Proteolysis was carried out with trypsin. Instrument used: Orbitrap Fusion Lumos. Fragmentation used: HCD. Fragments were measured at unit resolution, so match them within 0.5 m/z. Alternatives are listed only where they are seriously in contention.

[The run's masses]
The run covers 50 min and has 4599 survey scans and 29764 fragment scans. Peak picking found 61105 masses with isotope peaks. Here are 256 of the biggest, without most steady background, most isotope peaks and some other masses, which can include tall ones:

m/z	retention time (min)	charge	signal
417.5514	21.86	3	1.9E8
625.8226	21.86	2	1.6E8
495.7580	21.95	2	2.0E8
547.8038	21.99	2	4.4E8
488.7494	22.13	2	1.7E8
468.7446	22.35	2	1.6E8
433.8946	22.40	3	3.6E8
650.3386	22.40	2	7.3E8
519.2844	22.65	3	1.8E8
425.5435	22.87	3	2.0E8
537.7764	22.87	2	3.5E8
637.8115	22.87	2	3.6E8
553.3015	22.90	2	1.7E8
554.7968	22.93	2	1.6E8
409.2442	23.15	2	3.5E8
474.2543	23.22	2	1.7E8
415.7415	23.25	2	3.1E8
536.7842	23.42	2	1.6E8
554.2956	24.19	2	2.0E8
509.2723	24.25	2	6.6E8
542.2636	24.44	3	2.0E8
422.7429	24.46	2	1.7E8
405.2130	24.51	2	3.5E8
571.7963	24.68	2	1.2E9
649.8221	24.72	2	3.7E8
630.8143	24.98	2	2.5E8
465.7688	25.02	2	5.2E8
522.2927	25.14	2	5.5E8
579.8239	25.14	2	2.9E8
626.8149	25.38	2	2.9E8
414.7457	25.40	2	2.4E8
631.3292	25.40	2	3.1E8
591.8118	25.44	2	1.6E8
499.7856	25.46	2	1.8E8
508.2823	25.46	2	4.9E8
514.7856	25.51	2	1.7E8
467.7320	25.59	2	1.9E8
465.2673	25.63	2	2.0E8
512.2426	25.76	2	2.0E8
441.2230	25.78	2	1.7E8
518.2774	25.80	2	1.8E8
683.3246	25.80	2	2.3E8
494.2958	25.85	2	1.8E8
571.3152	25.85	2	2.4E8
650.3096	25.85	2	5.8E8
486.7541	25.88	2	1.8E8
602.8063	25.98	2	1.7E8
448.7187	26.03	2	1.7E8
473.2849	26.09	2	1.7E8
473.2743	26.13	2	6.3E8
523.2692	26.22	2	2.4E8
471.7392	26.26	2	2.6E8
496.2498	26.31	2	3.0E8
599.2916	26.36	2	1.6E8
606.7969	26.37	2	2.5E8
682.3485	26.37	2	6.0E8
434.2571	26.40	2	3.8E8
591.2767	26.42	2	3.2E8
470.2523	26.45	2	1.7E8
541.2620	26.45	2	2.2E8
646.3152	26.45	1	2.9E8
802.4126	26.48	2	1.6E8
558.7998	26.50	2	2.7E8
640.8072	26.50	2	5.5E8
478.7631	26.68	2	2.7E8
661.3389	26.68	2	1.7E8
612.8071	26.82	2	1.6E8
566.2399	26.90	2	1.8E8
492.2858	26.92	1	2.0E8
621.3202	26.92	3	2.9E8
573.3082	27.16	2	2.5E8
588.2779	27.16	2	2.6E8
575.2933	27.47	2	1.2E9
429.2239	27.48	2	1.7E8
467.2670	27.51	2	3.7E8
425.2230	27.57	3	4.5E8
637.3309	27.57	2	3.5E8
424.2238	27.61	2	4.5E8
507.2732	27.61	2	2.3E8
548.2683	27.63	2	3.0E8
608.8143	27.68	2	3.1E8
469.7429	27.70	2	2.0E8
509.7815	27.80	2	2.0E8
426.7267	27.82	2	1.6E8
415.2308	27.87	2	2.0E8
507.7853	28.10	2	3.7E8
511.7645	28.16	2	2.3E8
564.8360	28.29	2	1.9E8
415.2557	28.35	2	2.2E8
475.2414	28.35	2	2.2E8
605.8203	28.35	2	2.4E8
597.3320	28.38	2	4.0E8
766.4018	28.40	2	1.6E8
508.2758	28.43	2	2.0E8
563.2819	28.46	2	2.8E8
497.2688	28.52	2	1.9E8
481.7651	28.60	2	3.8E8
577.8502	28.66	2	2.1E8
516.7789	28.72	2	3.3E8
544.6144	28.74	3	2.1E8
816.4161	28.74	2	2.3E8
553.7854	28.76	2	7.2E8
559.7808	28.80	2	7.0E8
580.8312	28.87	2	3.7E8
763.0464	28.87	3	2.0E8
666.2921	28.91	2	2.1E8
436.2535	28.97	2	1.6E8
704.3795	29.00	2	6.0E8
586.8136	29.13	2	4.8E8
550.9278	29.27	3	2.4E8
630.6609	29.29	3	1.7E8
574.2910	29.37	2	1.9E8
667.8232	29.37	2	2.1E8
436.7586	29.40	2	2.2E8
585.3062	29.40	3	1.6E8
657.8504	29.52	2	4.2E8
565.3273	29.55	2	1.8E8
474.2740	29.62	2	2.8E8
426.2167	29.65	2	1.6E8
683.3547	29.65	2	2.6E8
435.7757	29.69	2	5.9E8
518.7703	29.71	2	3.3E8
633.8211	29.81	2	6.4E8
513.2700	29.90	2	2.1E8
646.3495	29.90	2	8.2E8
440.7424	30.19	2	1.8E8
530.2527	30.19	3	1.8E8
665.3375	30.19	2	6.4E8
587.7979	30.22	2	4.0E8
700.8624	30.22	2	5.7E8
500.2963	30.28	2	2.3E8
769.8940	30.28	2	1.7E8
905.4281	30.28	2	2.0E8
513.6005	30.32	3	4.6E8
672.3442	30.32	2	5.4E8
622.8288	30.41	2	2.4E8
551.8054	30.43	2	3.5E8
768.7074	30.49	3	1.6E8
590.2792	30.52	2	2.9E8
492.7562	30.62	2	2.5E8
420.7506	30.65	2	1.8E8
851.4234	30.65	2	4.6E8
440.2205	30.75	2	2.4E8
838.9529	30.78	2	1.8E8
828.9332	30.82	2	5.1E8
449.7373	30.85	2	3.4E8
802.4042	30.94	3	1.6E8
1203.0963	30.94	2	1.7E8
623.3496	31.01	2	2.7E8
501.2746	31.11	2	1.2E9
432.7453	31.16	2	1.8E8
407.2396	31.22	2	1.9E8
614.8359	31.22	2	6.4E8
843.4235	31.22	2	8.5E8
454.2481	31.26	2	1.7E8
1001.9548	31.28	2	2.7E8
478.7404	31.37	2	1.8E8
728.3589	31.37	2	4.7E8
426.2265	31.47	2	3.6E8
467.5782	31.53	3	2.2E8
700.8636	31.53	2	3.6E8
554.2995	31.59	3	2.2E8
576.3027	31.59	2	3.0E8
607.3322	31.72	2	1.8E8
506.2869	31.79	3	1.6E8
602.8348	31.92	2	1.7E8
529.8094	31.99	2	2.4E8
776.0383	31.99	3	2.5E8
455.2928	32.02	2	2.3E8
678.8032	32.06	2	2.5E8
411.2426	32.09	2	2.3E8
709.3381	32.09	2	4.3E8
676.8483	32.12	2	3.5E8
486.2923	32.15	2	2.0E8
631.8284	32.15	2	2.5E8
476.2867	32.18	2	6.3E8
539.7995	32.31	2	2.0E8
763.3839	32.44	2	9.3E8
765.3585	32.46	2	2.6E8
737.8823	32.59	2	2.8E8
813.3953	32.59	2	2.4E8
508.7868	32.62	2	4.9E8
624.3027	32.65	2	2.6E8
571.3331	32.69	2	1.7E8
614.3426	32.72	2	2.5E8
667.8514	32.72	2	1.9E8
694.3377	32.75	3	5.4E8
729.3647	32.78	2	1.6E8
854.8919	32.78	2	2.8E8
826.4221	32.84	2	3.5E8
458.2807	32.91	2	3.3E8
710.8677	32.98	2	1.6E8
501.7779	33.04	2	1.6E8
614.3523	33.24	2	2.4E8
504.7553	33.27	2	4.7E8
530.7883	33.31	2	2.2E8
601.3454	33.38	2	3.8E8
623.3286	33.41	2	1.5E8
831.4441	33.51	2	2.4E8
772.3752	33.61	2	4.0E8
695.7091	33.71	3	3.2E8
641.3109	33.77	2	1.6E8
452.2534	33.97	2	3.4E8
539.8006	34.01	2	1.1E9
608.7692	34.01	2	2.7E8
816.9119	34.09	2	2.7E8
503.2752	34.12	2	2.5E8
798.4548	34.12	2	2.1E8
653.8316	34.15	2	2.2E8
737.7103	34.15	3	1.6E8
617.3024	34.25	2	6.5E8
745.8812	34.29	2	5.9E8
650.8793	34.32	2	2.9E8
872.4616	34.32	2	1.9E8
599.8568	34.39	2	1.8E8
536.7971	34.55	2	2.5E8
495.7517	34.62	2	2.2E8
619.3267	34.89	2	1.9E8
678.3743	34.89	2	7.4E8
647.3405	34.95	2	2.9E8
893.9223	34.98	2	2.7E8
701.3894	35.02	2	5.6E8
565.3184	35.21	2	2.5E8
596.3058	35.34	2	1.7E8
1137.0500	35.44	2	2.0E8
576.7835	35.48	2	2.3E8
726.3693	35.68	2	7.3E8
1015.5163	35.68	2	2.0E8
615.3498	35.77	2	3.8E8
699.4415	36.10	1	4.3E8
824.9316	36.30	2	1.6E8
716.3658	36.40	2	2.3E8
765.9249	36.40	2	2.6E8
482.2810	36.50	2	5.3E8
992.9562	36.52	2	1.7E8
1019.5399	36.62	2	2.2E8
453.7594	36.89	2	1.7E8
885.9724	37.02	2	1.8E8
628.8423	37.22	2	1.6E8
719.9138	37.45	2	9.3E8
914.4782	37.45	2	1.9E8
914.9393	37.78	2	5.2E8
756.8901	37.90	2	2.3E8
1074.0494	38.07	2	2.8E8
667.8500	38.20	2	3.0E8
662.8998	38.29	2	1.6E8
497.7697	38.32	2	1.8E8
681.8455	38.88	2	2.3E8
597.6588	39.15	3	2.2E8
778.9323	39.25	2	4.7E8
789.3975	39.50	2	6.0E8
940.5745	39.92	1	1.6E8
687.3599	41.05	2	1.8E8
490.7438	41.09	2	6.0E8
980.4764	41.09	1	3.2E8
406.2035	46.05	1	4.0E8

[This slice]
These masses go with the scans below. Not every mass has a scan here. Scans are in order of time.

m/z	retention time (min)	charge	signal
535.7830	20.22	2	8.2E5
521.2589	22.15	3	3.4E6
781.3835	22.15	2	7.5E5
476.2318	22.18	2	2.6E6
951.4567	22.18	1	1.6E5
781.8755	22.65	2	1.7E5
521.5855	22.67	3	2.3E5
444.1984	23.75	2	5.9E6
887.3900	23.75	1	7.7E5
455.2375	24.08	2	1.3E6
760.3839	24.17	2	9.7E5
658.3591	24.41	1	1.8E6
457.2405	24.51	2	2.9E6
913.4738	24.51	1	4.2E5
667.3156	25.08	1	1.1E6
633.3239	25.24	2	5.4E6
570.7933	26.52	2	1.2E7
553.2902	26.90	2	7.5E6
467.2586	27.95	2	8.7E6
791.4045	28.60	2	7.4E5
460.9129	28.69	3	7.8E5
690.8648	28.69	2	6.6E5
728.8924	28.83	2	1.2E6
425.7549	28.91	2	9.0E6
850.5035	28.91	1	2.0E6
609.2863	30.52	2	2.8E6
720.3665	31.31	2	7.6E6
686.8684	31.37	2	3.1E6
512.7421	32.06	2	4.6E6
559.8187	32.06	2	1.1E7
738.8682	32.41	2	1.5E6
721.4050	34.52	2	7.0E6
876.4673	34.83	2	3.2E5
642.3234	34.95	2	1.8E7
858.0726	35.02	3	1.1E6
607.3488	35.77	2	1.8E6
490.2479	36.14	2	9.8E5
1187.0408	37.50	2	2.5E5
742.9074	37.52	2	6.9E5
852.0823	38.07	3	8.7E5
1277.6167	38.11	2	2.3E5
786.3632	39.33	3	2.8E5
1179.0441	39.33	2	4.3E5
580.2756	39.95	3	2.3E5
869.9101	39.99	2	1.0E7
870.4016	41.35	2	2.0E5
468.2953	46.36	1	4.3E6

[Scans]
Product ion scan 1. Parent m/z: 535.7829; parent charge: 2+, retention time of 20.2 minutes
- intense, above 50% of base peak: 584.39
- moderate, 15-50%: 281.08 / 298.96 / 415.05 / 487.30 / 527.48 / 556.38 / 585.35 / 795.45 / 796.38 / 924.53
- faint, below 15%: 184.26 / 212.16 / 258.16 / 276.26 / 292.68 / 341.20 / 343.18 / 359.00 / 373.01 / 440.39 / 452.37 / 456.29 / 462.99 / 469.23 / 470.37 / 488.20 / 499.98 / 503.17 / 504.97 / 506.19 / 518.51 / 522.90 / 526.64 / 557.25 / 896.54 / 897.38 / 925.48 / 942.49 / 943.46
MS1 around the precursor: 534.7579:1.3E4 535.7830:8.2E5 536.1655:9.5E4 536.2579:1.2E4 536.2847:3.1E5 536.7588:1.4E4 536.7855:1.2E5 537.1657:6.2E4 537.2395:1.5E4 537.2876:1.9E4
Peak annotations: y2 at 276.26, y4 at 487.30, b3 at 343.18, b4 at 456.29, b5 at 584.39, b5++ at 292.68, b6++ at 341.20, b7 at 795.45, b8 at 924.53, b8++ at 462.99, y2-H2O at 258.16, y4-H2O at 469.23, a5 at 556.38, a8 or y8-H2O at 896.54, p-H2O++ at 526.64, y4 iso1 at 488.20, b5 iso1 at 585.35, b8 iso1 at 925.48
Shortlist:
1. RGEIQPNEK: confident, 99%

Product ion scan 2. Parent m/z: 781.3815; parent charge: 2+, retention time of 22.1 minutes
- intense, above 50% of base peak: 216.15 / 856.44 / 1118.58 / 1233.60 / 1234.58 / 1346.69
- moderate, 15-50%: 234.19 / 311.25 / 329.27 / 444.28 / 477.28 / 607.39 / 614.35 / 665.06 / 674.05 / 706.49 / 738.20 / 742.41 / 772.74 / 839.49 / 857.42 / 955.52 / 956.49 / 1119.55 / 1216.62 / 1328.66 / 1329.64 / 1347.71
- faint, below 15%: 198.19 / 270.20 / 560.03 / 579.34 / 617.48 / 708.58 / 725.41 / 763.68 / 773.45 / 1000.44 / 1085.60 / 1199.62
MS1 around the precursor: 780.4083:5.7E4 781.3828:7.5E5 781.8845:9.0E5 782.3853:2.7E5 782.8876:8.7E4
Peak annotations: y2 at 234.19, y4 at 477.28, y5 at 614.35, y6 at 742.41, y7 at 856.44, y8 at 955.52, y9 at 1118.58, y9++ at 560.03, y10 at 1233.60, y10++ at 617.48, y11 at 1346.69, y11++ at 674.05, y12++ at 738.20, b2 at 216.15, b3 at 329.27, b4 at 444.28, b5 at 607.39, b6 at 706.49, b9 at 1085.60, b10 at 1199.62, b11 at 1328.66, b12++ at 708.58, y6-NH3 at 725.41, y7-NH3 at 839.49, y10-NH3 at 1216.62, y11-NH3 at 1329.64, b2-H2O at 198.19, b3-H2O at 311.25, a5 at 579.34, b11++ or y11-H2O++ at 665.06, p-H2O++ at 772.74, y7 iso1 at 857.42, y8 iso1 at 956.49, y9 iso1 at 1119.55, y10 iso1 at 1234.58, y11 iso1 at 1347.71
Shortlist:
1. SKIDYVNQHNESK: confident, 99%

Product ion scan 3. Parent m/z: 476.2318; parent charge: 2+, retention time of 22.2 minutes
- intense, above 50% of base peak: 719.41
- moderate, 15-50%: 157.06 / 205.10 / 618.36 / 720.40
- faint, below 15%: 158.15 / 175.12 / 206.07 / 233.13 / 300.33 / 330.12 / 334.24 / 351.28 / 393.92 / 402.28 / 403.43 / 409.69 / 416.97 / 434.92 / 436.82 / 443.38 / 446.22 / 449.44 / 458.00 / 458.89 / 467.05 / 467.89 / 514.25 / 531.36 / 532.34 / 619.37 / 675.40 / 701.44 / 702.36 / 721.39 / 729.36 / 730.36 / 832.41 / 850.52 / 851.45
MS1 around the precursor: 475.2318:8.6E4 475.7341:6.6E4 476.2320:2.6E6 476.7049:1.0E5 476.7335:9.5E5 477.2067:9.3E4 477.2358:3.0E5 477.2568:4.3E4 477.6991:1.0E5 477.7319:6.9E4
Peak annotations: y1 at 175.12, y3 at 402.28, y4 at 531.36, y5 at 618.36, y6 at 719.41, y7 at 850.52, b2 at 233.13, y1-H2O at 157.06, y6-H2O at 701.44, y7-H2O at 832.41, y7-H2O++ at 416.97, a2 at 205.10, p-H2O++ at 467.05, y5 iso1 at 619.37, y6 iso1 at 720.40, y7 iso1 at 851.45
Shortlist:
1. TMTSEQVR: confident, 99%

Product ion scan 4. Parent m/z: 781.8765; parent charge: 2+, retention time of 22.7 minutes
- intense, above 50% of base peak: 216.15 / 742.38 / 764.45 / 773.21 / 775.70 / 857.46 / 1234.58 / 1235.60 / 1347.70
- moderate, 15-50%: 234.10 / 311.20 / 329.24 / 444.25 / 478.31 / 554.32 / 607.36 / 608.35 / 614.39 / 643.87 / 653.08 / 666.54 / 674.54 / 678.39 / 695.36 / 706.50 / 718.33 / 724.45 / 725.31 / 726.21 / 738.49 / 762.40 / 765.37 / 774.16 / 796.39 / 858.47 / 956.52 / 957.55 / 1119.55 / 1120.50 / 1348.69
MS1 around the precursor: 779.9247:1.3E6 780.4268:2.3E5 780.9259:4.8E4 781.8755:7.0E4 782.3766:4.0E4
Against scan 2, the neutral mass is about 0.99 Da heavier. Recurring here: that scan's b4, b5, b6, y2, y5, y6, y11++ and y12++.
Peak annotations: y2 at 234.10, y5 at 614.39, y6 at 742.38, y7 at 857.46, y8 at 956.52, y9 at 1119.55, y10 at 1234.58, y11 at 1347.70, y11++ at 674.54, y12++ at 738.49, b2 at 216.15, b3 at 329.24, b4 at 444.25, b5 at 607.36, b6 at 706.50, y6-H2O at 724.45, b3-H2O at 311.20, a6 at 678.39, p-H2O++ at 773.21, y7 iso1 at 858.47, y8 iso1 at 957.55, y10 iso1 at 1235.60, y11 iso1 at 1348.69
Shortlist:
1. SKIDYVN(deam)QHNESK: fairly confident, 90%
2. SKIDYVNQHN(deam)ESK: doubtful, 5%
The fragments leave the site open.

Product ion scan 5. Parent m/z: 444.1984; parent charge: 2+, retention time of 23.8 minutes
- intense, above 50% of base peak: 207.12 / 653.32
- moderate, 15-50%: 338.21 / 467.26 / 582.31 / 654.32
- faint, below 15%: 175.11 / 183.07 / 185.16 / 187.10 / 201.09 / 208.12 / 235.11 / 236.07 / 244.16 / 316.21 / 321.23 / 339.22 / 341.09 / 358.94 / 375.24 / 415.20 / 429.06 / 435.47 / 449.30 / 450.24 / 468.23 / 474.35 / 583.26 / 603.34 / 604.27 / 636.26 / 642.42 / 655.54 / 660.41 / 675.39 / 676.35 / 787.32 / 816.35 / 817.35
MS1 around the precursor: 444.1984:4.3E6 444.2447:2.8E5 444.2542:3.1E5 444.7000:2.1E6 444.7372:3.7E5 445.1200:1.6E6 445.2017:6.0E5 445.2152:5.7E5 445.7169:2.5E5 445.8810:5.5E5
Peak annotations: y1 at 175.11, y2 at 338.21, y3 at 467.26, y4 at 582.31, y5 at 653.32, y6 at 816.35, b2 at 235.11, y2-NH3 at 321.23, y5-NH3 at 636.26, a2 at 207.12, y3 iso1 at 468.23, y4 iso1 at 583.26, y5 iso1 at 654.32, y6 iso1 at 817.35
Shortlist:
1. AYADEYR: confident, 99%

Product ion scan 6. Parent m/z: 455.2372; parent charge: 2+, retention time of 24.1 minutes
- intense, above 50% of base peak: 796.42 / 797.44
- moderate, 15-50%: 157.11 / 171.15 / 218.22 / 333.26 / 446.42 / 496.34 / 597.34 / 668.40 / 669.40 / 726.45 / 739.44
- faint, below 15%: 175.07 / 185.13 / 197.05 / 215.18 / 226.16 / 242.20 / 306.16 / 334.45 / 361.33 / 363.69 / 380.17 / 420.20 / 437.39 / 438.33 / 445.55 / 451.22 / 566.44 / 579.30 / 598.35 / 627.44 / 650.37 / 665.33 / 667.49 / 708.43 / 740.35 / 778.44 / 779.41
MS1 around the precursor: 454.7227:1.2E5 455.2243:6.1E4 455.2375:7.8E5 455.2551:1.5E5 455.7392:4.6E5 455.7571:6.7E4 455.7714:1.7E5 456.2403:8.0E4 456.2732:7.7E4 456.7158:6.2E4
Peak annotations: y2 at 218.22, y3 at 333.26, y4 at 496.34, y5 at 597.34, y6 at 668.40, y7 at 739.44, y8 at 796.42, b2 at 171.15, b3 at 242.20, y5-H2O at 579.30, y6-H2O at 650.37, y7-H2O++ at 361.33, y8-H2O at 778.44, p-H2O++ at 446.42, y5 iso1 at 598.35, y6 iso1 at 669.40, y7 iso1 at 740.35, y8 iso1 at 797.44
Shortlist:
1. LGAATYDAK: confident, 99%

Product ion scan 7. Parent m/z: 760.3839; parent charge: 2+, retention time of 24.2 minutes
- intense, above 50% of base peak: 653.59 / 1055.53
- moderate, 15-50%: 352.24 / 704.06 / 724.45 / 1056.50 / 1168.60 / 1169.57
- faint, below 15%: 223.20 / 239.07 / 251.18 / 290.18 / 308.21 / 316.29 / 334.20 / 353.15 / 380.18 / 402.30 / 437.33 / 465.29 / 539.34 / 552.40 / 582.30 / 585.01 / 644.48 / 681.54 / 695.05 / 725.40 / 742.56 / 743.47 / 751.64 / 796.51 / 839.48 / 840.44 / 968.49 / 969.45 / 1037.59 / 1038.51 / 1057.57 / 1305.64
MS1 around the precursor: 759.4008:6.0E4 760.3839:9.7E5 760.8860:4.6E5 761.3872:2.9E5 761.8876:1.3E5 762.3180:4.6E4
Peak annotations: y4 at 402.30, y5 at 539.34, y8 at 724.45, y9 at 839.48, y10 at 968.49, y11 at 1055.53, y12 at 1168.60, y12++ at 585.01, y13 at 1305.64, y13++ at 653.59, y14++ at 704.06, b3 at 352.24, b4 at 465.29, b5 at 552.40, b6 at 681.54, b7 at 796.51, y11-H2O at 1037.59, y13-H2O++ at 644.48, y14-H2O++ at 695.05, b3-H2O at 334.20, a4 at 437.33, p-H2O++ at 751.64, b3 iso1 at 353.15, y8 iso1 at 725.40, y9 iso1 at 840.44, y10 iso1 at 969.45, y11 iso1 at 1056.50, y12 iso1 at 1169.57
Shortlist:
1. ITHISEDGGAHGLGR: confident, 99%

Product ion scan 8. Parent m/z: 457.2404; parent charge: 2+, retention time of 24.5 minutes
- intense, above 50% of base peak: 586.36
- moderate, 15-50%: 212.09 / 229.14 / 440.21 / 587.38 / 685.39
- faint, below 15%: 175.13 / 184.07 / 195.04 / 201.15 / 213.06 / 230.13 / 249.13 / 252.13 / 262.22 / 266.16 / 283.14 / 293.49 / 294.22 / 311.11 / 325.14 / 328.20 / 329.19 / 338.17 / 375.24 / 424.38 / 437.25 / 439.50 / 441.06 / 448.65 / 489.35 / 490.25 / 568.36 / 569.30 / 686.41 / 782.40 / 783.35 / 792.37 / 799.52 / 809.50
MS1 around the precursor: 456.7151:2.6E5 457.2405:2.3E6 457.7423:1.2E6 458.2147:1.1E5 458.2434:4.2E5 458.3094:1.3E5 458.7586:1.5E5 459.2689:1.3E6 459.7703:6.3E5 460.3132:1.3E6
Peak annotations: y2 at 262.22, y3 at 375.24, y4 at 489.35, y5 at 586.36, y6 at 685.39, y7 at 799.52, b2 at 229.14, b3 at 328.20, y5-H2O at 568.36, y5-NH3 at 569.30, y7-NH3 at 782.40, b2-NH3 at 212.09, b3-NH3 at 311.11, a2 at 201.15, y4 iso1 at 490.25, y5 iso1 at 587.38, y6 iso1 at 686.41
Shortlist:
1. NNVPNIDK: confident, 99%

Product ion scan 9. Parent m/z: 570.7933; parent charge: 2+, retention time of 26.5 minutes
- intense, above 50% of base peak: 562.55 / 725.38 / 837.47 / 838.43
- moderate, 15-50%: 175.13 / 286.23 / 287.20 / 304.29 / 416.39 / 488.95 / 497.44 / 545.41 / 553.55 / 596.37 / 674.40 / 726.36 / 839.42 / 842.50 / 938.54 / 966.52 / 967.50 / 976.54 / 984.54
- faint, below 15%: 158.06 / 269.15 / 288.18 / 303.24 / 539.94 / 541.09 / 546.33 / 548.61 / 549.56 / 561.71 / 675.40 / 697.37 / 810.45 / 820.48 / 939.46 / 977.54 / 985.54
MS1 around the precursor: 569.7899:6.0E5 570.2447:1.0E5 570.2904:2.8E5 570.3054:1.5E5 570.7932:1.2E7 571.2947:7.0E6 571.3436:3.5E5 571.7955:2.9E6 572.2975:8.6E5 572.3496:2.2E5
Peak annotations: y1 at 175.13, y2 at 303.24, y3 at 416.39, y4 at 545.41, y5 at 674.40, y6 at 837.47, y7++ at 497.44, b2 at 304.29, b4 at 596.37, b5 at 725.38, b7 at 966.52, y1-NH3 at 158.06, y7-NH3 at 976.54, b2-NH3 at 287.20, a5 at 697.37, a6 at 810.45, a7 at 938.54, b2-H2O or y2-NH3 at 286.23, p-H2O++ at 561.71, y4 iso1 at 546.33, y5 iso1 at 675.40, b5 iso1 at 726.36, b7 iso1 at 967.50, y7-NH3 iso1 at 977.54
Shortlist:
1. FRYEEIQR: confident, 99%

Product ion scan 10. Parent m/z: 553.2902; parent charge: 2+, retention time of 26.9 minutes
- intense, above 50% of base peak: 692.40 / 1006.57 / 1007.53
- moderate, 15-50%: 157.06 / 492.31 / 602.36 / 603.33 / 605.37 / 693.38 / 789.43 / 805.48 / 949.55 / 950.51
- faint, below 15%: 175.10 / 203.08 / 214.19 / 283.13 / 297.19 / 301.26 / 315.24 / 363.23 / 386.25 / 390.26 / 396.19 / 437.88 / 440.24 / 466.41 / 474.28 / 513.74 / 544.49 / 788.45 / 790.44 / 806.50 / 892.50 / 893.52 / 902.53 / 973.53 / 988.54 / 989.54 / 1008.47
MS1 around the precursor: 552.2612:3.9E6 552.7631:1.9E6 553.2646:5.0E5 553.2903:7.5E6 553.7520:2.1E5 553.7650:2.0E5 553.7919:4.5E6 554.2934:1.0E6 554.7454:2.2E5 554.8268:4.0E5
Peak annotations: y3 at 363.23, y4 at 492.31, y5 at 605.37, y6 at 692.40, y7 at 805.48, y8 at 892.50, y9 at 949.55, y10 at 1006.57, b2 at 157.06, b3 at 214.19, b4 at 301.26, y4-H2O at 474.28, y7-NH3 at 788.45, y8-H2O++ at 437.88, y9-H2O++ at 466.41, y10-H2O at 988.54, b4-H2O at 283.13, b5-H2O at 396.19, a5 at 386.25, p-H2O++ at 544.49, y6 iso1 at 693.38, y7 iso1 at 806.50, y8 iso1 at 893.52, y9 iso1 at 950.51, y10 iso1 at 1007.53
Shortlist:
1. VGGSISIESEK: confident, 99%

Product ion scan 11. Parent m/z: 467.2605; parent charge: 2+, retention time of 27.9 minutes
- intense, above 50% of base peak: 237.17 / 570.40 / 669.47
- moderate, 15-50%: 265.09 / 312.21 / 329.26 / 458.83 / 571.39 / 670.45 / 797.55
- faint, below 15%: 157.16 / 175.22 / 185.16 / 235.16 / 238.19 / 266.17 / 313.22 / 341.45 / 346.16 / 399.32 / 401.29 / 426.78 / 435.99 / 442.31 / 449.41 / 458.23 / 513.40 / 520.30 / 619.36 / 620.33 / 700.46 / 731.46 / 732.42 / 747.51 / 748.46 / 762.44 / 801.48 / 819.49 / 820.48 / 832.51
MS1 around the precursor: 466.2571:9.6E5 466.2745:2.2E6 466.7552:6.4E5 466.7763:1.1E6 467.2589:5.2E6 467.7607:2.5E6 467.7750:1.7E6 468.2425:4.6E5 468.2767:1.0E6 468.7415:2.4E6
Peak annotations: y1 at 175.22, y3 at 329.26, y4 at 442.31, y5 at 513.40, y6 at 570.40, y7 at 669.47, y8 at 832.51, b2 at 265.09, y1-H2O at 157.16, y3-NH3 at 312.21, b3-H2O at 346.16, a2 at 237.17, a8 at 731.46, y6 iso1 at 571.39, y7 iso1 at 670.45
Shortlist:
1. TYVGAIPGR: confident, 99%

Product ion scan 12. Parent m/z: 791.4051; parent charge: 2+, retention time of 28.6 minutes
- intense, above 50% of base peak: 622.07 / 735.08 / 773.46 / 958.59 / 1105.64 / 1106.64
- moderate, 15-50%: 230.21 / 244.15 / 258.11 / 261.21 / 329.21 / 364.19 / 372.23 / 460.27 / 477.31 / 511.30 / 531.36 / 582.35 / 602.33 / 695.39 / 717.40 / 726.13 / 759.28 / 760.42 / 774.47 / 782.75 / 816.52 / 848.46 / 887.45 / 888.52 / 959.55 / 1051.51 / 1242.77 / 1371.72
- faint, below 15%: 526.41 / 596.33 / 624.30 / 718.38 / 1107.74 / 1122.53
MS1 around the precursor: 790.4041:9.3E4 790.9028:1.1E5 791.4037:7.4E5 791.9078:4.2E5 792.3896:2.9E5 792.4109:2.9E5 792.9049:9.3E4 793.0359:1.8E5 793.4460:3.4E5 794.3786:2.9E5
Peak annotations: y3 at 261.21, y5 at 460.27, y6 at 531.36, y7 at 602.33, y8 at 717.40, y9 at 816.52, y10 at 887.45, y11 at 958.59, y12 at 1105.64, y13 at 1242.77, y13++ at 622.07, y14 at 1371.72, y15++ at 735.08, b4 at 477.31, b5 at 624.30, b6 at 695.39, b10 at 1051.51, b10++ at 526.41, b11 at 1122.53, y3-NH3 at 244.15, y4-NH3 at 372.23, y15-H2O++ at 726.13, a5 at 596.33, p-H2O++ at 782.75, y8 iso1 at 718.38, y10 iso1 at 888.52, y11 iso1 at 959.55, y12 iso1 at 1106.64
Shortlist:
1. IPEHFAAVDAAAQGGK: confident, 99%

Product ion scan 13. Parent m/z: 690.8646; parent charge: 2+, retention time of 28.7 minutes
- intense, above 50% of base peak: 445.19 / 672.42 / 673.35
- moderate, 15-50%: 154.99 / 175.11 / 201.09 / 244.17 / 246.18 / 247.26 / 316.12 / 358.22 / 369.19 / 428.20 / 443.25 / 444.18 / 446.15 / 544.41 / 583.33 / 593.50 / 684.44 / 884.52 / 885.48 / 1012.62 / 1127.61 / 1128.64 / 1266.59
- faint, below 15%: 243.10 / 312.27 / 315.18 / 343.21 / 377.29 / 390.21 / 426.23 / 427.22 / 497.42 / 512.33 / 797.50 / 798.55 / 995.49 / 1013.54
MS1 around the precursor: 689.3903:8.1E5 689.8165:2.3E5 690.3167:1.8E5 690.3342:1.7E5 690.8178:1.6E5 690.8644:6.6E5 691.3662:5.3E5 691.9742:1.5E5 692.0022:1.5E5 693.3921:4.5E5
Peak annotations: y1 at 175.11, y2 at 312.27, y4 at 512.33, y5 at 583.33, y6 at 684.44, y7 at 797.50, y8 at 884.52, y8++ at 443.25, y9 at 1012.62, y10 at 1127.61, b2 at 154.99, b4 at 369.19, y7-H2O++ at 390.21, y9-NH3 at 995.49, y8 iso1 at 885.48, y9 iso1 at 1013.54, y10 iso1 at 1128.64
Shortlist:
1. GPVDQSLTASIHR: confident, 99%

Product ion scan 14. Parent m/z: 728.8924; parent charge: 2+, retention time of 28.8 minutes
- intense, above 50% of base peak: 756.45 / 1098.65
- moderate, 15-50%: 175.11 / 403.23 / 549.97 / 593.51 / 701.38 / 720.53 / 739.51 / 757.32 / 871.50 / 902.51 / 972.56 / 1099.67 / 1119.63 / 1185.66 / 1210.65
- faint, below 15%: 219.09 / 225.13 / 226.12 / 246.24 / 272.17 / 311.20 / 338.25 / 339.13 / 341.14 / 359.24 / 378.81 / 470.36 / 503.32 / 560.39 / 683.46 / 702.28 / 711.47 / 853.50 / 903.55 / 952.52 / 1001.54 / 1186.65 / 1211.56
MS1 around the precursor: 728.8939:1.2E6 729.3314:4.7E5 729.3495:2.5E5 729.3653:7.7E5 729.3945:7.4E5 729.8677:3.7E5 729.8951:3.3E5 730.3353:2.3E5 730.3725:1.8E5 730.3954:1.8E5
Peak annotations: y2 at 246.24, y4 at 503.32, y6 at 739.51, y7 at 902.51, y8 at 1001.54, y9 at 1098.65, y9++ at 549.97, y10 at 1185.66, y10++ at 593.51, b3 at 272.17, b4 at 359.24, b4-H2O at 341.14, y7 iso1 at 903.55, y9 iso1 at 1099.67, y10 iso1 at 1186.65
Shortlist:
1. TGLSPVYHVQEVK: confident, 98%

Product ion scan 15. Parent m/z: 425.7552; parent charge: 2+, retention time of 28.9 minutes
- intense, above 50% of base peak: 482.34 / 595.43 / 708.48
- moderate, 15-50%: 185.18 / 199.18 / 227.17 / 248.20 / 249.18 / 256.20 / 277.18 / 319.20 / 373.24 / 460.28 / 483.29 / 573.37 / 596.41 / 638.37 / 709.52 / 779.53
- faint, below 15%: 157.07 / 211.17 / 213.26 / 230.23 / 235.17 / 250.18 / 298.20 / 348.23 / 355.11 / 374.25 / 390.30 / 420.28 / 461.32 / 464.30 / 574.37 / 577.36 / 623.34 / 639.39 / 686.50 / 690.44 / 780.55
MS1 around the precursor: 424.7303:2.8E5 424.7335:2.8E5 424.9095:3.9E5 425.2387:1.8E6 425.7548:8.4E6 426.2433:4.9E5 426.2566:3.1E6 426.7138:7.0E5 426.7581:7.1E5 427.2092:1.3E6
Peak annotations: y2 at 248.20, y3 at 319.20, y4 at 482.34, y5 at 595.43, y5++ at 298.20, y6 at 708.48, y7 at 779.53, y7++ at 390.30, b3 at 256.20, y2-H2O at 230.23, y4-H2O at 464.30, y5-H2O at 577.36, y6-H2O at 690.44, b7-H2O at 686.50, y4 iso1 at 483.29, y5 iso1 at 596.41, y6 iso1 at 709.52, y7 iso1 at 780.55
Shortlist:
1. AALLYATK: confident, 98%

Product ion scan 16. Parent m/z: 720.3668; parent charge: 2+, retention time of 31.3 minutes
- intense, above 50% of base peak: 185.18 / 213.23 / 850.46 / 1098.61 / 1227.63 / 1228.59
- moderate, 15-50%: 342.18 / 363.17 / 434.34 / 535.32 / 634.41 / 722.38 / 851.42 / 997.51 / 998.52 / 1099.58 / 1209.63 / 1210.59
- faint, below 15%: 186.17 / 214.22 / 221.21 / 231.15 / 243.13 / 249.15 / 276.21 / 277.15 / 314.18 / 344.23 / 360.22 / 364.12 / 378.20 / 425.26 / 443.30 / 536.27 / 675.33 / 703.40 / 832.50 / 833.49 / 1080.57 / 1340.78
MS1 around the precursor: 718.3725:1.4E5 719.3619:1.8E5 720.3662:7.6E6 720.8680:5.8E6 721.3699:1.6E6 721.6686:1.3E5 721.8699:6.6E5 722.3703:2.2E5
Peak annotations: y2 at 276.21, y3 at 363.17, y4 at 434.34, y5 at 535.32, y6 at 634.41, y8 at 850.46, y9 at 997.51, y10 at 1098.61, y11 at 1227.63, y12 at 1340.78, b2 at 213.23, b3 at 342.18, b4 at 443.30, y7-H2O at 703.40, y8-H2O at 832.50, y10-H2O at 1080.57, y11-H2O at 1209.63, b4-H2O at 425.26, a2 at 185.18, a3 at 314.18, y3 iso1 at 364.12, y5 iso1 at 536.27, y8 iso1 at 851.42, y9 iso1 at 998.52, y10 iso1 at 1099.58, y11 iso1 at 1228.59
Shortlist:
1. VIETFESVTASEK: confident, 99%

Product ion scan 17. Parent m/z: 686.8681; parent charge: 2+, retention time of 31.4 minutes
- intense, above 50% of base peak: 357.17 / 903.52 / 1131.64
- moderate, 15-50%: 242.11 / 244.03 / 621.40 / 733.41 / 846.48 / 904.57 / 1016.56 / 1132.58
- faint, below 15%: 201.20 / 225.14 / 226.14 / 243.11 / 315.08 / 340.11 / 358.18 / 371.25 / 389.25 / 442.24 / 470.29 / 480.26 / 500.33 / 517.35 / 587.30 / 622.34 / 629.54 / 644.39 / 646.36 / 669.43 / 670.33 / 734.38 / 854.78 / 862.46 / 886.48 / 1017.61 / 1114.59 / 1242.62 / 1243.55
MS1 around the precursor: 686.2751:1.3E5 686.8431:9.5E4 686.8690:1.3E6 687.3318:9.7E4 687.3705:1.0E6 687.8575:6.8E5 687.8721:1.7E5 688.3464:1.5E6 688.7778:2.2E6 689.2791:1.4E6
Peak annotations: y3 at 389.25, y4 at 517.35, y5 at 646.36, y6 at 733.41, y7 at 846.48, y8 at 903.52, y9 at 1016.56, y10 at 1131.64, b2 at 242.11, b3 at 357.17, b4 at 470.29, y3-H2O at 371.25, y4-NH3 at 500.33, y8-NH3 at 886.48, y10-NH3 at 1114.59, y11-NH3 at 1242.62, y11-H2O++ at 621.40, b2-NH3 at 225.14, b3-NH3 at 340.11, a4 at 442.24, b3 iso1 at 358.18, y6 iso1 at 734.38, y8 iso1 at 904.57, y9 iso1 at 1017.61, y10 iso1 at 1132.58, y11-NH3 iso1 at 1243.55
Shortlist:
1. LQDIGLSEQEIK: confident, 99%

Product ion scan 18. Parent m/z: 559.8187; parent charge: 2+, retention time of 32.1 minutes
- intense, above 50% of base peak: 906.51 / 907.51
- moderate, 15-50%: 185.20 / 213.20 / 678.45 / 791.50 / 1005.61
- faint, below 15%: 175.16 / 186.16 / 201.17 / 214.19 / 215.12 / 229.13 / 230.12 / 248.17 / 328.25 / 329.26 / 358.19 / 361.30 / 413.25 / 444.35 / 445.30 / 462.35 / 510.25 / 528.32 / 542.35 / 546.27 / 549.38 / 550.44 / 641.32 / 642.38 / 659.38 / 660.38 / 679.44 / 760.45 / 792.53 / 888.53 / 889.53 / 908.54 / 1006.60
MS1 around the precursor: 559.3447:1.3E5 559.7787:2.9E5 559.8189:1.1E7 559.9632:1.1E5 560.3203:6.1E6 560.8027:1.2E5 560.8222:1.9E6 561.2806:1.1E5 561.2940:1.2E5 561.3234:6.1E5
Peak annotations: y2 at 248.17, y3 at 361.30, y4 at 462.35, y5 at 549.38, y6 at 678.45, y7 at 791.50, y8 at 906.51, y9 at 1005.61, b2 at 213.20, b3 at 328.25, y4-H2O at 444.35, y6-H2O at 660.38, y8-H2O at 888.53, a2 at 185.20, a4 at 413.25, a5 at 542.35, y5 iso1 at 550.44, y6 iso1 at 679.44, y7 iso1 at 792.53, y8 iso1 at 907.51, y9 iso1 at 1006.60
Shortlist:
1. IVDLESTITK: confident, 99%

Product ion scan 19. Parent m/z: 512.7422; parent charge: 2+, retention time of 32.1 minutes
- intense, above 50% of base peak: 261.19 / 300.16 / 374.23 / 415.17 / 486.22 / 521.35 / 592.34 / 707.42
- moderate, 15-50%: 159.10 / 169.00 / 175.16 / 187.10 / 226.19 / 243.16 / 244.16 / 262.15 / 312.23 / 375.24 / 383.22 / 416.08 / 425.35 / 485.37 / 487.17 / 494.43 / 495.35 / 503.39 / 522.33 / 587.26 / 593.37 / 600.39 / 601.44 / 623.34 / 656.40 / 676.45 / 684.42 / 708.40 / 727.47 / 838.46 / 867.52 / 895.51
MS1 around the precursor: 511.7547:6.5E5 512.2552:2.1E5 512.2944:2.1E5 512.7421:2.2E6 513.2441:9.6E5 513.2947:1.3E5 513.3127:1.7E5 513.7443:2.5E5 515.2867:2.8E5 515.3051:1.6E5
Peak annotations: y2 at 261.19, y3 at 374.23, y4 at 521.35, y5 at 592.34, y6 at 707.42, y7 at 838.46, y8 at 895.51, b2 at 187.10, y2-H2O at 243.16, y2-NH3 at 244.16, b2-H2O at 169.00, b3-H2O at 300.16, b4-H2O at 415.17, b5-H2O at 486.22, a2 at 159.10, b4-H2O iso1 at 416.08, b5-H2O iso1 at 487.17, y4 iso1 at 522.33, y5 iso1 at 593.37, y6 iso1 at 708.40
Shortlist:
1. EGMDAFLNK: confident, 99%

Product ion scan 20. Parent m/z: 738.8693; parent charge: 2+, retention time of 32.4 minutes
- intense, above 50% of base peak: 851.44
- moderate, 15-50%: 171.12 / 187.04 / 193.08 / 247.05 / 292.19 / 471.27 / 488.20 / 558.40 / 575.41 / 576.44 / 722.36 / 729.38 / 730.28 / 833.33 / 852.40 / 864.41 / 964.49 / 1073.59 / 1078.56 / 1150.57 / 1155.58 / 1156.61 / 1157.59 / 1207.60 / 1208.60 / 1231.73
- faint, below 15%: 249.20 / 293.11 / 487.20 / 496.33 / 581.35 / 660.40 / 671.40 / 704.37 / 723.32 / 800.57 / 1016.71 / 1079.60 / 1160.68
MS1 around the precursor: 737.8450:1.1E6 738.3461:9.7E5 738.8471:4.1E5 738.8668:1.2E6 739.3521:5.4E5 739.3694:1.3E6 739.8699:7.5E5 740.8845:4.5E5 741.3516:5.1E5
Peak annotations: y4 at 488.20, y5 at 575.41, y6 at 722.36, y7 at 851.44, y8 at 964.49, y9 at 1078.56, y10 at 1207.60, b2 at 171.12, y4-NH3 at 471.27, y6-H2O at 704.37, y7-H2O at 833.33, b5-NH3 at 496.33, y6 iso1 at 723.32, y7 iso1 at 852.40, y9 iso1 at 1079.60, y10 iso1 at 1208.60
Shortlist:
1. VAVENIEFSPESR: confident, 99%

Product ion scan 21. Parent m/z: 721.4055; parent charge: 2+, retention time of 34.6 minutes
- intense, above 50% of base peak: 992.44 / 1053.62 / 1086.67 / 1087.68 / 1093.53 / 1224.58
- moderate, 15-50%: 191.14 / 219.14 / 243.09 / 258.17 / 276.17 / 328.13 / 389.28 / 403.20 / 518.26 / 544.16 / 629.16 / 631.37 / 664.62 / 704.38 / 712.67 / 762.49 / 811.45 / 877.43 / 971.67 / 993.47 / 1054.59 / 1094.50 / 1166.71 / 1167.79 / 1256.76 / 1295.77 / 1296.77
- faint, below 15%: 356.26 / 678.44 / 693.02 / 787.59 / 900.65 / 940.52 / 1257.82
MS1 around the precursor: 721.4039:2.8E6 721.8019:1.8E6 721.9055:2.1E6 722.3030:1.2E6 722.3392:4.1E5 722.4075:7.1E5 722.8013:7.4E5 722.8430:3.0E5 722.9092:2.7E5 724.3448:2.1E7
Peak annotations: y2 at 276.17, y3 at 389.28, y4 at 518.26, y5 at 631.37, y6 at 787.59, y7 at 900.65, y8 at 971.67, y9 at 1086.67, y9++ at 544.16, y11 at 1256.76, y11++ at 629.16, y12++ at 664.62, y13++ at 693.02, b4 at 243.09, b5 at 356.26, b9 at 811.45, b11 at 1053.62, b12 at 1166.71, b13 at 1295.77, y2-H2O at 258.17, p-H2O++ at 712.67, b11 iso1 at 1054.59, y9 iso1 at 1087.68, b12 iso1 at 1167.79, y11 iso1 at 1257.82, b13 iso1 at 1296.77
Shortlist:
1. GGAGIDALRLELEK: confident, 99%

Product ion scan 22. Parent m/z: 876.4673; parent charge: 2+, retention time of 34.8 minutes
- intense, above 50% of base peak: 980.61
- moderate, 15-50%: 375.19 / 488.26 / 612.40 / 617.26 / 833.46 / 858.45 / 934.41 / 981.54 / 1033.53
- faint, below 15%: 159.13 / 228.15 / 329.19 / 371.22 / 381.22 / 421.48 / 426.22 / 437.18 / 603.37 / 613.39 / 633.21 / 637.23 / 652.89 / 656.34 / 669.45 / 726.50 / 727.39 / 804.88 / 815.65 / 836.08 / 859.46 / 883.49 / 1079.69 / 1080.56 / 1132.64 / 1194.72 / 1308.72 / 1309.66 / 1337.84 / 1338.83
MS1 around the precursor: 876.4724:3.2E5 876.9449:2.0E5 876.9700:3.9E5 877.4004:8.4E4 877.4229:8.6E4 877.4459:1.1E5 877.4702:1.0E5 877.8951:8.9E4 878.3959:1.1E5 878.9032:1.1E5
Peak annotations: y6 at 612.40, y7 at 727.39, y9 at 883.49, y10 at 980.61, y11 at 1079.69, y12 at 1194.72, y13 at 1308.72, b5-H2O at 426.22, b7-NH3 at 656.34, y6 iso1 at 613.39, y10 iso1 at 981.54, y11 iso1 at 1080.56, y13 iso1 at 1309.66
Shortlist:
1. VGTSVNDVPGVDGPGLLR: fairly confident, 90%

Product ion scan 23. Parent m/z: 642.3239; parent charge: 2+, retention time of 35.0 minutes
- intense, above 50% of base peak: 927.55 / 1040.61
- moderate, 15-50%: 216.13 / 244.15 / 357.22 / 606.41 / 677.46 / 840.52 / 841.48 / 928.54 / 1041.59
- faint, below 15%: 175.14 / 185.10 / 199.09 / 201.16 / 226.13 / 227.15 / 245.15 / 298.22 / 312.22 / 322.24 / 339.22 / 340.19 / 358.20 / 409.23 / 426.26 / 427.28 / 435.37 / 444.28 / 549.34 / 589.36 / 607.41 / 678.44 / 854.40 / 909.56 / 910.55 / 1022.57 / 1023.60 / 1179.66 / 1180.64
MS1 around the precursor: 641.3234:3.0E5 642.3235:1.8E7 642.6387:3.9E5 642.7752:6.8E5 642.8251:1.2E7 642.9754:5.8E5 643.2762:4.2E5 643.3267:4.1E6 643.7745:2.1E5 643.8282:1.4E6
Peak annotations: y1 at 175.14, y3 at 435.37, y4 at 549.34, y5 at 606.41, y6 at 677.46, y7 at 840.52, y8 at 927.55, y9 at 1040.61, b2 at 244.15, b3 at 357.22, b4 at 444.28, y8-H2O at 909.56, y8-NH3 at 910.55, y9-H2O at 1022.57, y9-NH3 at 1023.60, b2-H2O at 226.13, b3-NH3 at 340.19, b4-H2O at 426.26, a2 at 216.13, b3 iso1 at 358.20, y7 iso1 at 841.48, y8 iso1 at 928.54, y9 iso1 at 1041.59
Shortlist:
1. NELSYAGNFLR: confident, 99%

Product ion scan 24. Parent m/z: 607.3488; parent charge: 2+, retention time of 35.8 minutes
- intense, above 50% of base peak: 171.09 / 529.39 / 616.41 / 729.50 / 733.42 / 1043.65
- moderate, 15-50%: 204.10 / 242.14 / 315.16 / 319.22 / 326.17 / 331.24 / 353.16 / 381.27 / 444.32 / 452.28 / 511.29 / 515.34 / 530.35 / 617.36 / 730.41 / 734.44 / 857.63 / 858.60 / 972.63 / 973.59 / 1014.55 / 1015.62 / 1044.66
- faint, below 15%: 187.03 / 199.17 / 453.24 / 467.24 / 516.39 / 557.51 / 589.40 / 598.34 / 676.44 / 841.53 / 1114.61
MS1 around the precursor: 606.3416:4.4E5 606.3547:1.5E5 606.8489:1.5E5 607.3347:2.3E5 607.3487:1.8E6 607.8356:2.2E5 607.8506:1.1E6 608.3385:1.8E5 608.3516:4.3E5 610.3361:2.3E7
Peak annotations: y3 at 331.24, y4 at 444.32, y5 at 515.34, y6 at 616.41, y7 at 729.50, y8 at 857.63, y9 at 972.63, y10 at 1043.65, b2 at 171.09, b3 at 242.14, b5-H2O at 467.24, y5 iso1 at 516.39, y6 iso1 at 617.36, y7 iso1 at 730.41, y8 iso1 at 858.60, y9 iso1 at 973.59, y10 iso1 at 1044.66
Shortlist:
1. GIADQLTAIGVR: confident, 99%

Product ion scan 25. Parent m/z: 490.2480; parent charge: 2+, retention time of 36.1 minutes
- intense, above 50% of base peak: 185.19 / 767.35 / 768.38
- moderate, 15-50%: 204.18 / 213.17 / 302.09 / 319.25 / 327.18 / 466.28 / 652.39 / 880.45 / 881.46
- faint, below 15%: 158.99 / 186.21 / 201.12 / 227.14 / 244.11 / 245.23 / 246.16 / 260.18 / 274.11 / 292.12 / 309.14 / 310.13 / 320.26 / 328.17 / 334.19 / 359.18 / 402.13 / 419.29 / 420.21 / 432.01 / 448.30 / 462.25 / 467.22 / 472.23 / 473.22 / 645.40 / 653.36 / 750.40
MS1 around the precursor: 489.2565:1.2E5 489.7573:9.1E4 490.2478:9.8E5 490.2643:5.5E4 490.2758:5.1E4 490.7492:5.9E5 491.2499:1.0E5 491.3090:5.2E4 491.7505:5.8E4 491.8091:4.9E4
Peak annotations: y2 at 204.18, y3 at 319.25, y4 at 466.28, y5 at 652.39, y6 at 767.35, y7 at 880.45, b2 at 213.17, y3-NH3 at 302.09, y4-H2O at 448.30, y6-NH3 at 750.40, b3-H2O at 310.13, a2 at 185.19, W immonium at 158.99, y4 iso1 at 467.22, y5 iso1 at 653.36, y6 iso1 at 768.38, y7 iso1 at 881.46
Shortlist:
1. VLDWFDGK: fairly confident, 95%

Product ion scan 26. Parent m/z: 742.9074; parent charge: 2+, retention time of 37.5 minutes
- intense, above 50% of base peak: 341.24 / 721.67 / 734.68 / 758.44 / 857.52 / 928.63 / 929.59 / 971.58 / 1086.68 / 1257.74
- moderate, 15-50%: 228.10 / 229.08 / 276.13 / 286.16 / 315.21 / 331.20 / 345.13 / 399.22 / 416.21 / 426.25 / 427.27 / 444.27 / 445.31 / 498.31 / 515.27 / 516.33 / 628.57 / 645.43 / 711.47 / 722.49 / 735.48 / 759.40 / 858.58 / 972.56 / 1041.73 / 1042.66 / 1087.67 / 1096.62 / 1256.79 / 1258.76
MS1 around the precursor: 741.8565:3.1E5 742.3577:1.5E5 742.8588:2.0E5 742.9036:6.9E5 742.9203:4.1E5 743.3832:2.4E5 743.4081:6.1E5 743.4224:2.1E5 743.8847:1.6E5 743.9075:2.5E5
Compared with scan 21, the neutral mass is about 43.00 Da heavier. Shared peaks include that scan's y2, y8, y9 and y11. Shifted by that mass: that scan's b4 to 286.16, b5 to 399.22, b11 to 1096.62.
Peak annotations: y2 at 276.13, y8 at 971.58, y9 at 1086.68, y11 at 1256.79, b4 at 286.16, b5 at 399.22, b11 at 1096.62, y8 iso1 at 972.56, y9 iso1 at 1087.67
Shortlist:
1. (carb)-GGAGIDALRLELEK: fairly confident, 85%
2. another sequence or form: doubtful, 15%

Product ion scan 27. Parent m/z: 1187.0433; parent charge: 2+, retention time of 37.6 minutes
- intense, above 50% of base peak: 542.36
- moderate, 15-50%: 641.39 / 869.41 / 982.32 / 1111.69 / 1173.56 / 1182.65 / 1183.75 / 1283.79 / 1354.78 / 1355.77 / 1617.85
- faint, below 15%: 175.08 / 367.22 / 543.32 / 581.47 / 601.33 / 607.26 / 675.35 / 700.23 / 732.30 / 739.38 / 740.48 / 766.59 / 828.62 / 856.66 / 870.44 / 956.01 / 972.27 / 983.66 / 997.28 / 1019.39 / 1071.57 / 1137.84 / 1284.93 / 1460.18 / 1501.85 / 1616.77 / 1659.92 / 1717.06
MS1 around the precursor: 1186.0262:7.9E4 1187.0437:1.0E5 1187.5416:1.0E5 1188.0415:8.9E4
Peak annotations: y1 at 175.08, y6 at 542.36, y7 at 641.39, y8 at 740.48, y9 at 869.41, y11 at 1111.69, y12 at 1182.65, y13 at 1283.79, y14 at 1354.78, y15 at 1501.85, y16 at 1616.77, b8 at 1019.39, b6-H2O at 739.38, b10-H2O at 1173.56, y6 iso1 at 543.32, y9 iso1 at 870.44, y12 iso1 at 1183.75, y13 iso1 at 1284.93, y14 iso1 at 1355.77
Shortlist:
1. YGMM(ox)EEDFATAELEVVPAGAAR: tentative, 60%
2. YGM(ox)MEEDFATAELEVVPAGAAR: tentative, 40%
The fragments leave the site open.

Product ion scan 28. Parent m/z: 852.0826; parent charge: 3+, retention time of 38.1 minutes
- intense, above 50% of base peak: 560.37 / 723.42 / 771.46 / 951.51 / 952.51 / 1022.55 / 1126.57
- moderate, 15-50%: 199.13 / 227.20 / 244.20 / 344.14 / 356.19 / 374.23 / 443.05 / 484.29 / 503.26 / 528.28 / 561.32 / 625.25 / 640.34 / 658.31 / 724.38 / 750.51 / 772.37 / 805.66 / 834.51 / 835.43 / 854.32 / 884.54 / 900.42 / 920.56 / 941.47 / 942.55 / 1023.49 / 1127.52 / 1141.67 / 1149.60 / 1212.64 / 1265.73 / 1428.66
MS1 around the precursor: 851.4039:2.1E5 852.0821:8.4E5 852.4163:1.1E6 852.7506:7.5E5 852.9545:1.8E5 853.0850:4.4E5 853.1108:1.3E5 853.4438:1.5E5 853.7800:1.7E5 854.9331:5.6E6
Peak annotations: y3 at 374.23, y4 at 503.26, y5 at 560.37, y6 at 723.42, y8 at 951.51, y9 at 1022.55, y11 at 1265.73, y12 at 1428.66, y13++ at 750.51, b2 at 227.20, b3 at 356.19, b8 at 771.46, b9 at 884.54, b9++ at 443.05, b10 at 941.47, b11++ at 528.28, b12 at 1126.57, b6-H2O at 625.25, a2 at 199.13, y5 iso1 at 561.32, y6 iso1 at 724.38, b8 iso1 at 772.37, y8 iso1 at 952.51, y9 iso1 at 1023.49, b12 iso1 at 1127.52
Shortlist:
1. LIEGTEGALGNAYDQAVEYGENLK: confident, 99%

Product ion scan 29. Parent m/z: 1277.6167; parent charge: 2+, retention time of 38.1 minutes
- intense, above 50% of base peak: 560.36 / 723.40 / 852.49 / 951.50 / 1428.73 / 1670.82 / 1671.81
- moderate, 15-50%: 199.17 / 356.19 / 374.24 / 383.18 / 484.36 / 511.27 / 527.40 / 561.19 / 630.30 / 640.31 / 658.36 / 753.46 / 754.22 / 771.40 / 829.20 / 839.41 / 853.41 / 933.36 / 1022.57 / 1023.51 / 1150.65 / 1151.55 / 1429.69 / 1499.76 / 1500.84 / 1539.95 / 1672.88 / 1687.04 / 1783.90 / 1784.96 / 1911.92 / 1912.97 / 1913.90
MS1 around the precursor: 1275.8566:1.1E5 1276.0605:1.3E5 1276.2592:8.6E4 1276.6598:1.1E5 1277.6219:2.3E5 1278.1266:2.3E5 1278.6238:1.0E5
The same neutral mass as scan 28, in a different charge state and at about the same time. Recurring here: scan 28's b3, b8, y3, y5, y6, y8, y9 and y12.
Peak annotations: y3 at 374.24, y5 at 560.36, y6 at 723.40, y7 at 852.49, y8 at 951.50, y9 at 1022.57, y10 at 1150.65, y12 at 1428.73, y13 at 1499.76, y15 at 1670.82, y16 at 1783.90, y18 at 1911.92, b3 at 356.19, b8 at 771.40, b8-H2O at 753.46, a2 at 199.17, y5 iso1 at 561.19, y7 iso1 at 853.41, y9 iso1 at 1023.51, y10 iso1 at 1151.55, y12 iso1 at 1429.69, y13 iso1 at 1500.84, y15 iso1 at 1671.81, y16 iso1 at 1784.96, y18 iso1 at 1912.97
Shortlist:
1. LIEGTEGALGNAYDQAVEYGENLK: confident, 99%

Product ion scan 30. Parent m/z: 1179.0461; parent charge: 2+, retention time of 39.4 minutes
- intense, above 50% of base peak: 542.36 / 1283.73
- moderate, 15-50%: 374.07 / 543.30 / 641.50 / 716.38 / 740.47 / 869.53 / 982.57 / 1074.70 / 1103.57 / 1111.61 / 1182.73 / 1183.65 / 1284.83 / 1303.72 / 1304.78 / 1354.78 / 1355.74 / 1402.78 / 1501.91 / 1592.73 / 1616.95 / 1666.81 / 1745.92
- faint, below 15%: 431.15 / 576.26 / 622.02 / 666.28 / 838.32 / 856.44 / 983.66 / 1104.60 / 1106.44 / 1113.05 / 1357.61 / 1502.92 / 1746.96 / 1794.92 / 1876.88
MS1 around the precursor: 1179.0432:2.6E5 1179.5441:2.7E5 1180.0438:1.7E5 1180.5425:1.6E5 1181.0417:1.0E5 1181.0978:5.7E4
Peak annotations: y6 at 542.36, y7 at 641.50, y8 at 740.47, y9 at 869.53, y10 at 982.57, y11 at 1111.61, y12 at 1182.73, y13 at 1283.73, y14 at 1354.78, y15 at 1501.91, y16 at 1616.95, y17 at 1745.92, b7 at 856.44, b7-H2O at 838.32, b12-H2O at 1357.61, y6 iso1 at 543.30, y10 iso1 at 983.66, y12 iso1 at 1183.65, y13 iso1 at 1284.83, y14 iso1 at 1355.74, y15 iso1 at 1502.92, y17 iso1 at 1746.96
Shortlist:
1. YGMMEEDFATAELEVVPAGAAR: confident, 99%

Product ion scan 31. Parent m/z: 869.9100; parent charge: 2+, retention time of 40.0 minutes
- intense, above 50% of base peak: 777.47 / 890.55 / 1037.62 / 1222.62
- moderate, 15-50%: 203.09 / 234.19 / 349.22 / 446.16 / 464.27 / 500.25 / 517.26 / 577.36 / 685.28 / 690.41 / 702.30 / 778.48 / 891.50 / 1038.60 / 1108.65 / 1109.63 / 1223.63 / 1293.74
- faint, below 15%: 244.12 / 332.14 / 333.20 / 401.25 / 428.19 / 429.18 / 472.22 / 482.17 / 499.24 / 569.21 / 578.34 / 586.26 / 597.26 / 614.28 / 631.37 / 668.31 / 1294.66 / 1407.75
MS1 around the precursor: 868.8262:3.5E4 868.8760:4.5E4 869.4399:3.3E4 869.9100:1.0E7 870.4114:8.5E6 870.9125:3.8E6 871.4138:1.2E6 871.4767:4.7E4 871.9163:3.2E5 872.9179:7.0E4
Peak annotations: y2 at 234.19, y3 at 349.22, y4 at 464.27, y5 at 577.36, y6 at 690.41, y7 at 777.47, y8 at 890.55, y9 at 1037.62, y10 at 1108.65, y11 at 1222.62, y12 at 1293.74, y13 at 1407.75, b2 at 203.09, b3 at 332.14, b4 at 446.16, b5 at 517.26, b6 at 631.37, b7 at 702.30, b4-H2O at 428.19, b4-NH3 at 429.18, b5-H2O at 499.24, b5-NH3 at 500.25, b6-NH3 at 614.28, b7-NH3 at 685.28, y5 iso1 at 578.34, y7 iso1 at 778.48, y8 iso1 at 891.50, y9 iso1 at 1038.60, y10 iso1 at 1109.63, y11 iso1 at 1223.63, y12 iso1 at 1294.66
Shortlist:
1. SDENANAFISLLDDSK: confident, 99%

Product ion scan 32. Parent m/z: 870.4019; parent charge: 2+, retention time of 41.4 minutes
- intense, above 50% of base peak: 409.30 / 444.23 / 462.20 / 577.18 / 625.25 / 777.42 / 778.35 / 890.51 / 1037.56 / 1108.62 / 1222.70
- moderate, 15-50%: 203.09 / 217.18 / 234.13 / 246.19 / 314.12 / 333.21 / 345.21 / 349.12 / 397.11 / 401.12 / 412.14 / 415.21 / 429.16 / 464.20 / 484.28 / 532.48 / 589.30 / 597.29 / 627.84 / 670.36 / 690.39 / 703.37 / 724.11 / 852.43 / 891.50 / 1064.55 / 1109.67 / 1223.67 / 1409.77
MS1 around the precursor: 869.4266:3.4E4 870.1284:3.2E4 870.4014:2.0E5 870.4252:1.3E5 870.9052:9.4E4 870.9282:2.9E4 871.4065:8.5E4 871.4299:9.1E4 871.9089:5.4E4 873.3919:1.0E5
Compared with scan 31, this peptide measures about 0.98 Da heavier. Recurring here: that scan's y4, y5, y6, y7, y8, y9, y10 and y11.
Peak annotations: y2 at 234.13, y3 at 349.12, y4 at 464.20, y5 at 577.18, y6 at 690.39, y7 at 777.42, y8 at 890.51, y9 at 1037.56, y10 at 1108.62, y11 at 1222.70, b2 at 203.09, b7 at 703.37, y2-NH3 at 217.18, b3-H2O at 314.12, b4-H2O at 429.16, y7 iso1 at 778.35, y8 iso1 at 891.50, y10 iso1 at 1109.67, y11 iso1 at 1223.67
Shortlist:
1. SDEN(deam)ANAFISLLDDSK: tentative, 60%
2. SDENAN(deam)AFISLLDDSK: doubtful, 35%
The fragments leave the site open.

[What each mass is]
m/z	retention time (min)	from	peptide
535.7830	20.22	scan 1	RGEIQPNEK
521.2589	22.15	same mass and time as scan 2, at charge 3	SKIDYVNQHNESK
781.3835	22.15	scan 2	SKIDYVNQHNESK
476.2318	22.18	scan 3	TMTSEQVR
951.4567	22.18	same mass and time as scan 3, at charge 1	TMTSEQVR
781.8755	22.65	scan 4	SKIDYVN(deam)QHNESK (site uncertain)
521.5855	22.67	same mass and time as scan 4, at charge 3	SKIDYVN(deam)QHNESK (site uncertain)
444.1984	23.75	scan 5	AYADEYR
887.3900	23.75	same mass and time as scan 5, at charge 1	AYADEYR
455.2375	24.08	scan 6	LGAATYDAK
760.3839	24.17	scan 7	ITHISEDGGAHGLGR
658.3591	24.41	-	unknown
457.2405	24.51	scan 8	NNVPNIDK
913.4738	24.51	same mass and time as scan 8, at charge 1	NNVPNIDK
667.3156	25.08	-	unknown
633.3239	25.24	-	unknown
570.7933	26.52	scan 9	FRYEEIQR
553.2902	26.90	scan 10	VGGSISIESEK
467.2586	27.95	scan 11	TYVGAIPGR
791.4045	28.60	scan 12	IPEHFAAVDAAAQGGK
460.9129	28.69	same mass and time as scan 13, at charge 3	GPVDQSLTASIHR
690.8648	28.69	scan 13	GPVDQSLTASIHR
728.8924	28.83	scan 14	TGLSPVYHVQEVK
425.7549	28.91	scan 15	AALLYATK
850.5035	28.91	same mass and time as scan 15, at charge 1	AALLYATK
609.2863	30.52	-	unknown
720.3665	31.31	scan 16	VIETFESVTASEK
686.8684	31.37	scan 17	LQDIGLSEQEIK
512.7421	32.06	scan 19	EGMDAFLNK
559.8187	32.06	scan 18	IVDLESTITK
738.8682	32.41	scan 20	VAVENIEFSPESR
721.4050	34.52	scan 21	GGAGIDALRLELEK
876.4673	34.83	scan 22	VGTSVNDVPGVDGPGLLR
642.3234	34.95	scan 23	NELSYAGNFLR
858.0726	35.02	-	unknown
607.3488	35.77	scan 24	GIADQLTAIGVR
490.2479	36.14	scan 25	VLDWFDGK
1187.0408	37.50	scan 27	YGMM(ox)EEDFATAELEVVPAGAAR (site uncertain)
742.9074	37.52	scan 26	(carb)-GGAGIDALRLELEK
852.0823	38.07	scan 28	LIEGTEGALGNAYDQAVEYGENLK
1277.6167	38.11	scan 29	LIEGTEGALGNAYDQAVEYGENLK
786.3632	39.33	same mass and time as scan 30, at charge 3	YGMMEEDFATAELEVVPAGAAR
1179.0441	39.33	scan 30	YGMMEEDFATAELEVVPAGAAR
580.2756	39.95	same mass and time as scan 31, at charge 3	SDENANAFISLLDDSK
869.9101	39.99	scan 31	SDENANAFISLLDDSK
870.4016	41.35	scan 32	SDEN(deam)ANAFISLLDDSK (site uncertain)
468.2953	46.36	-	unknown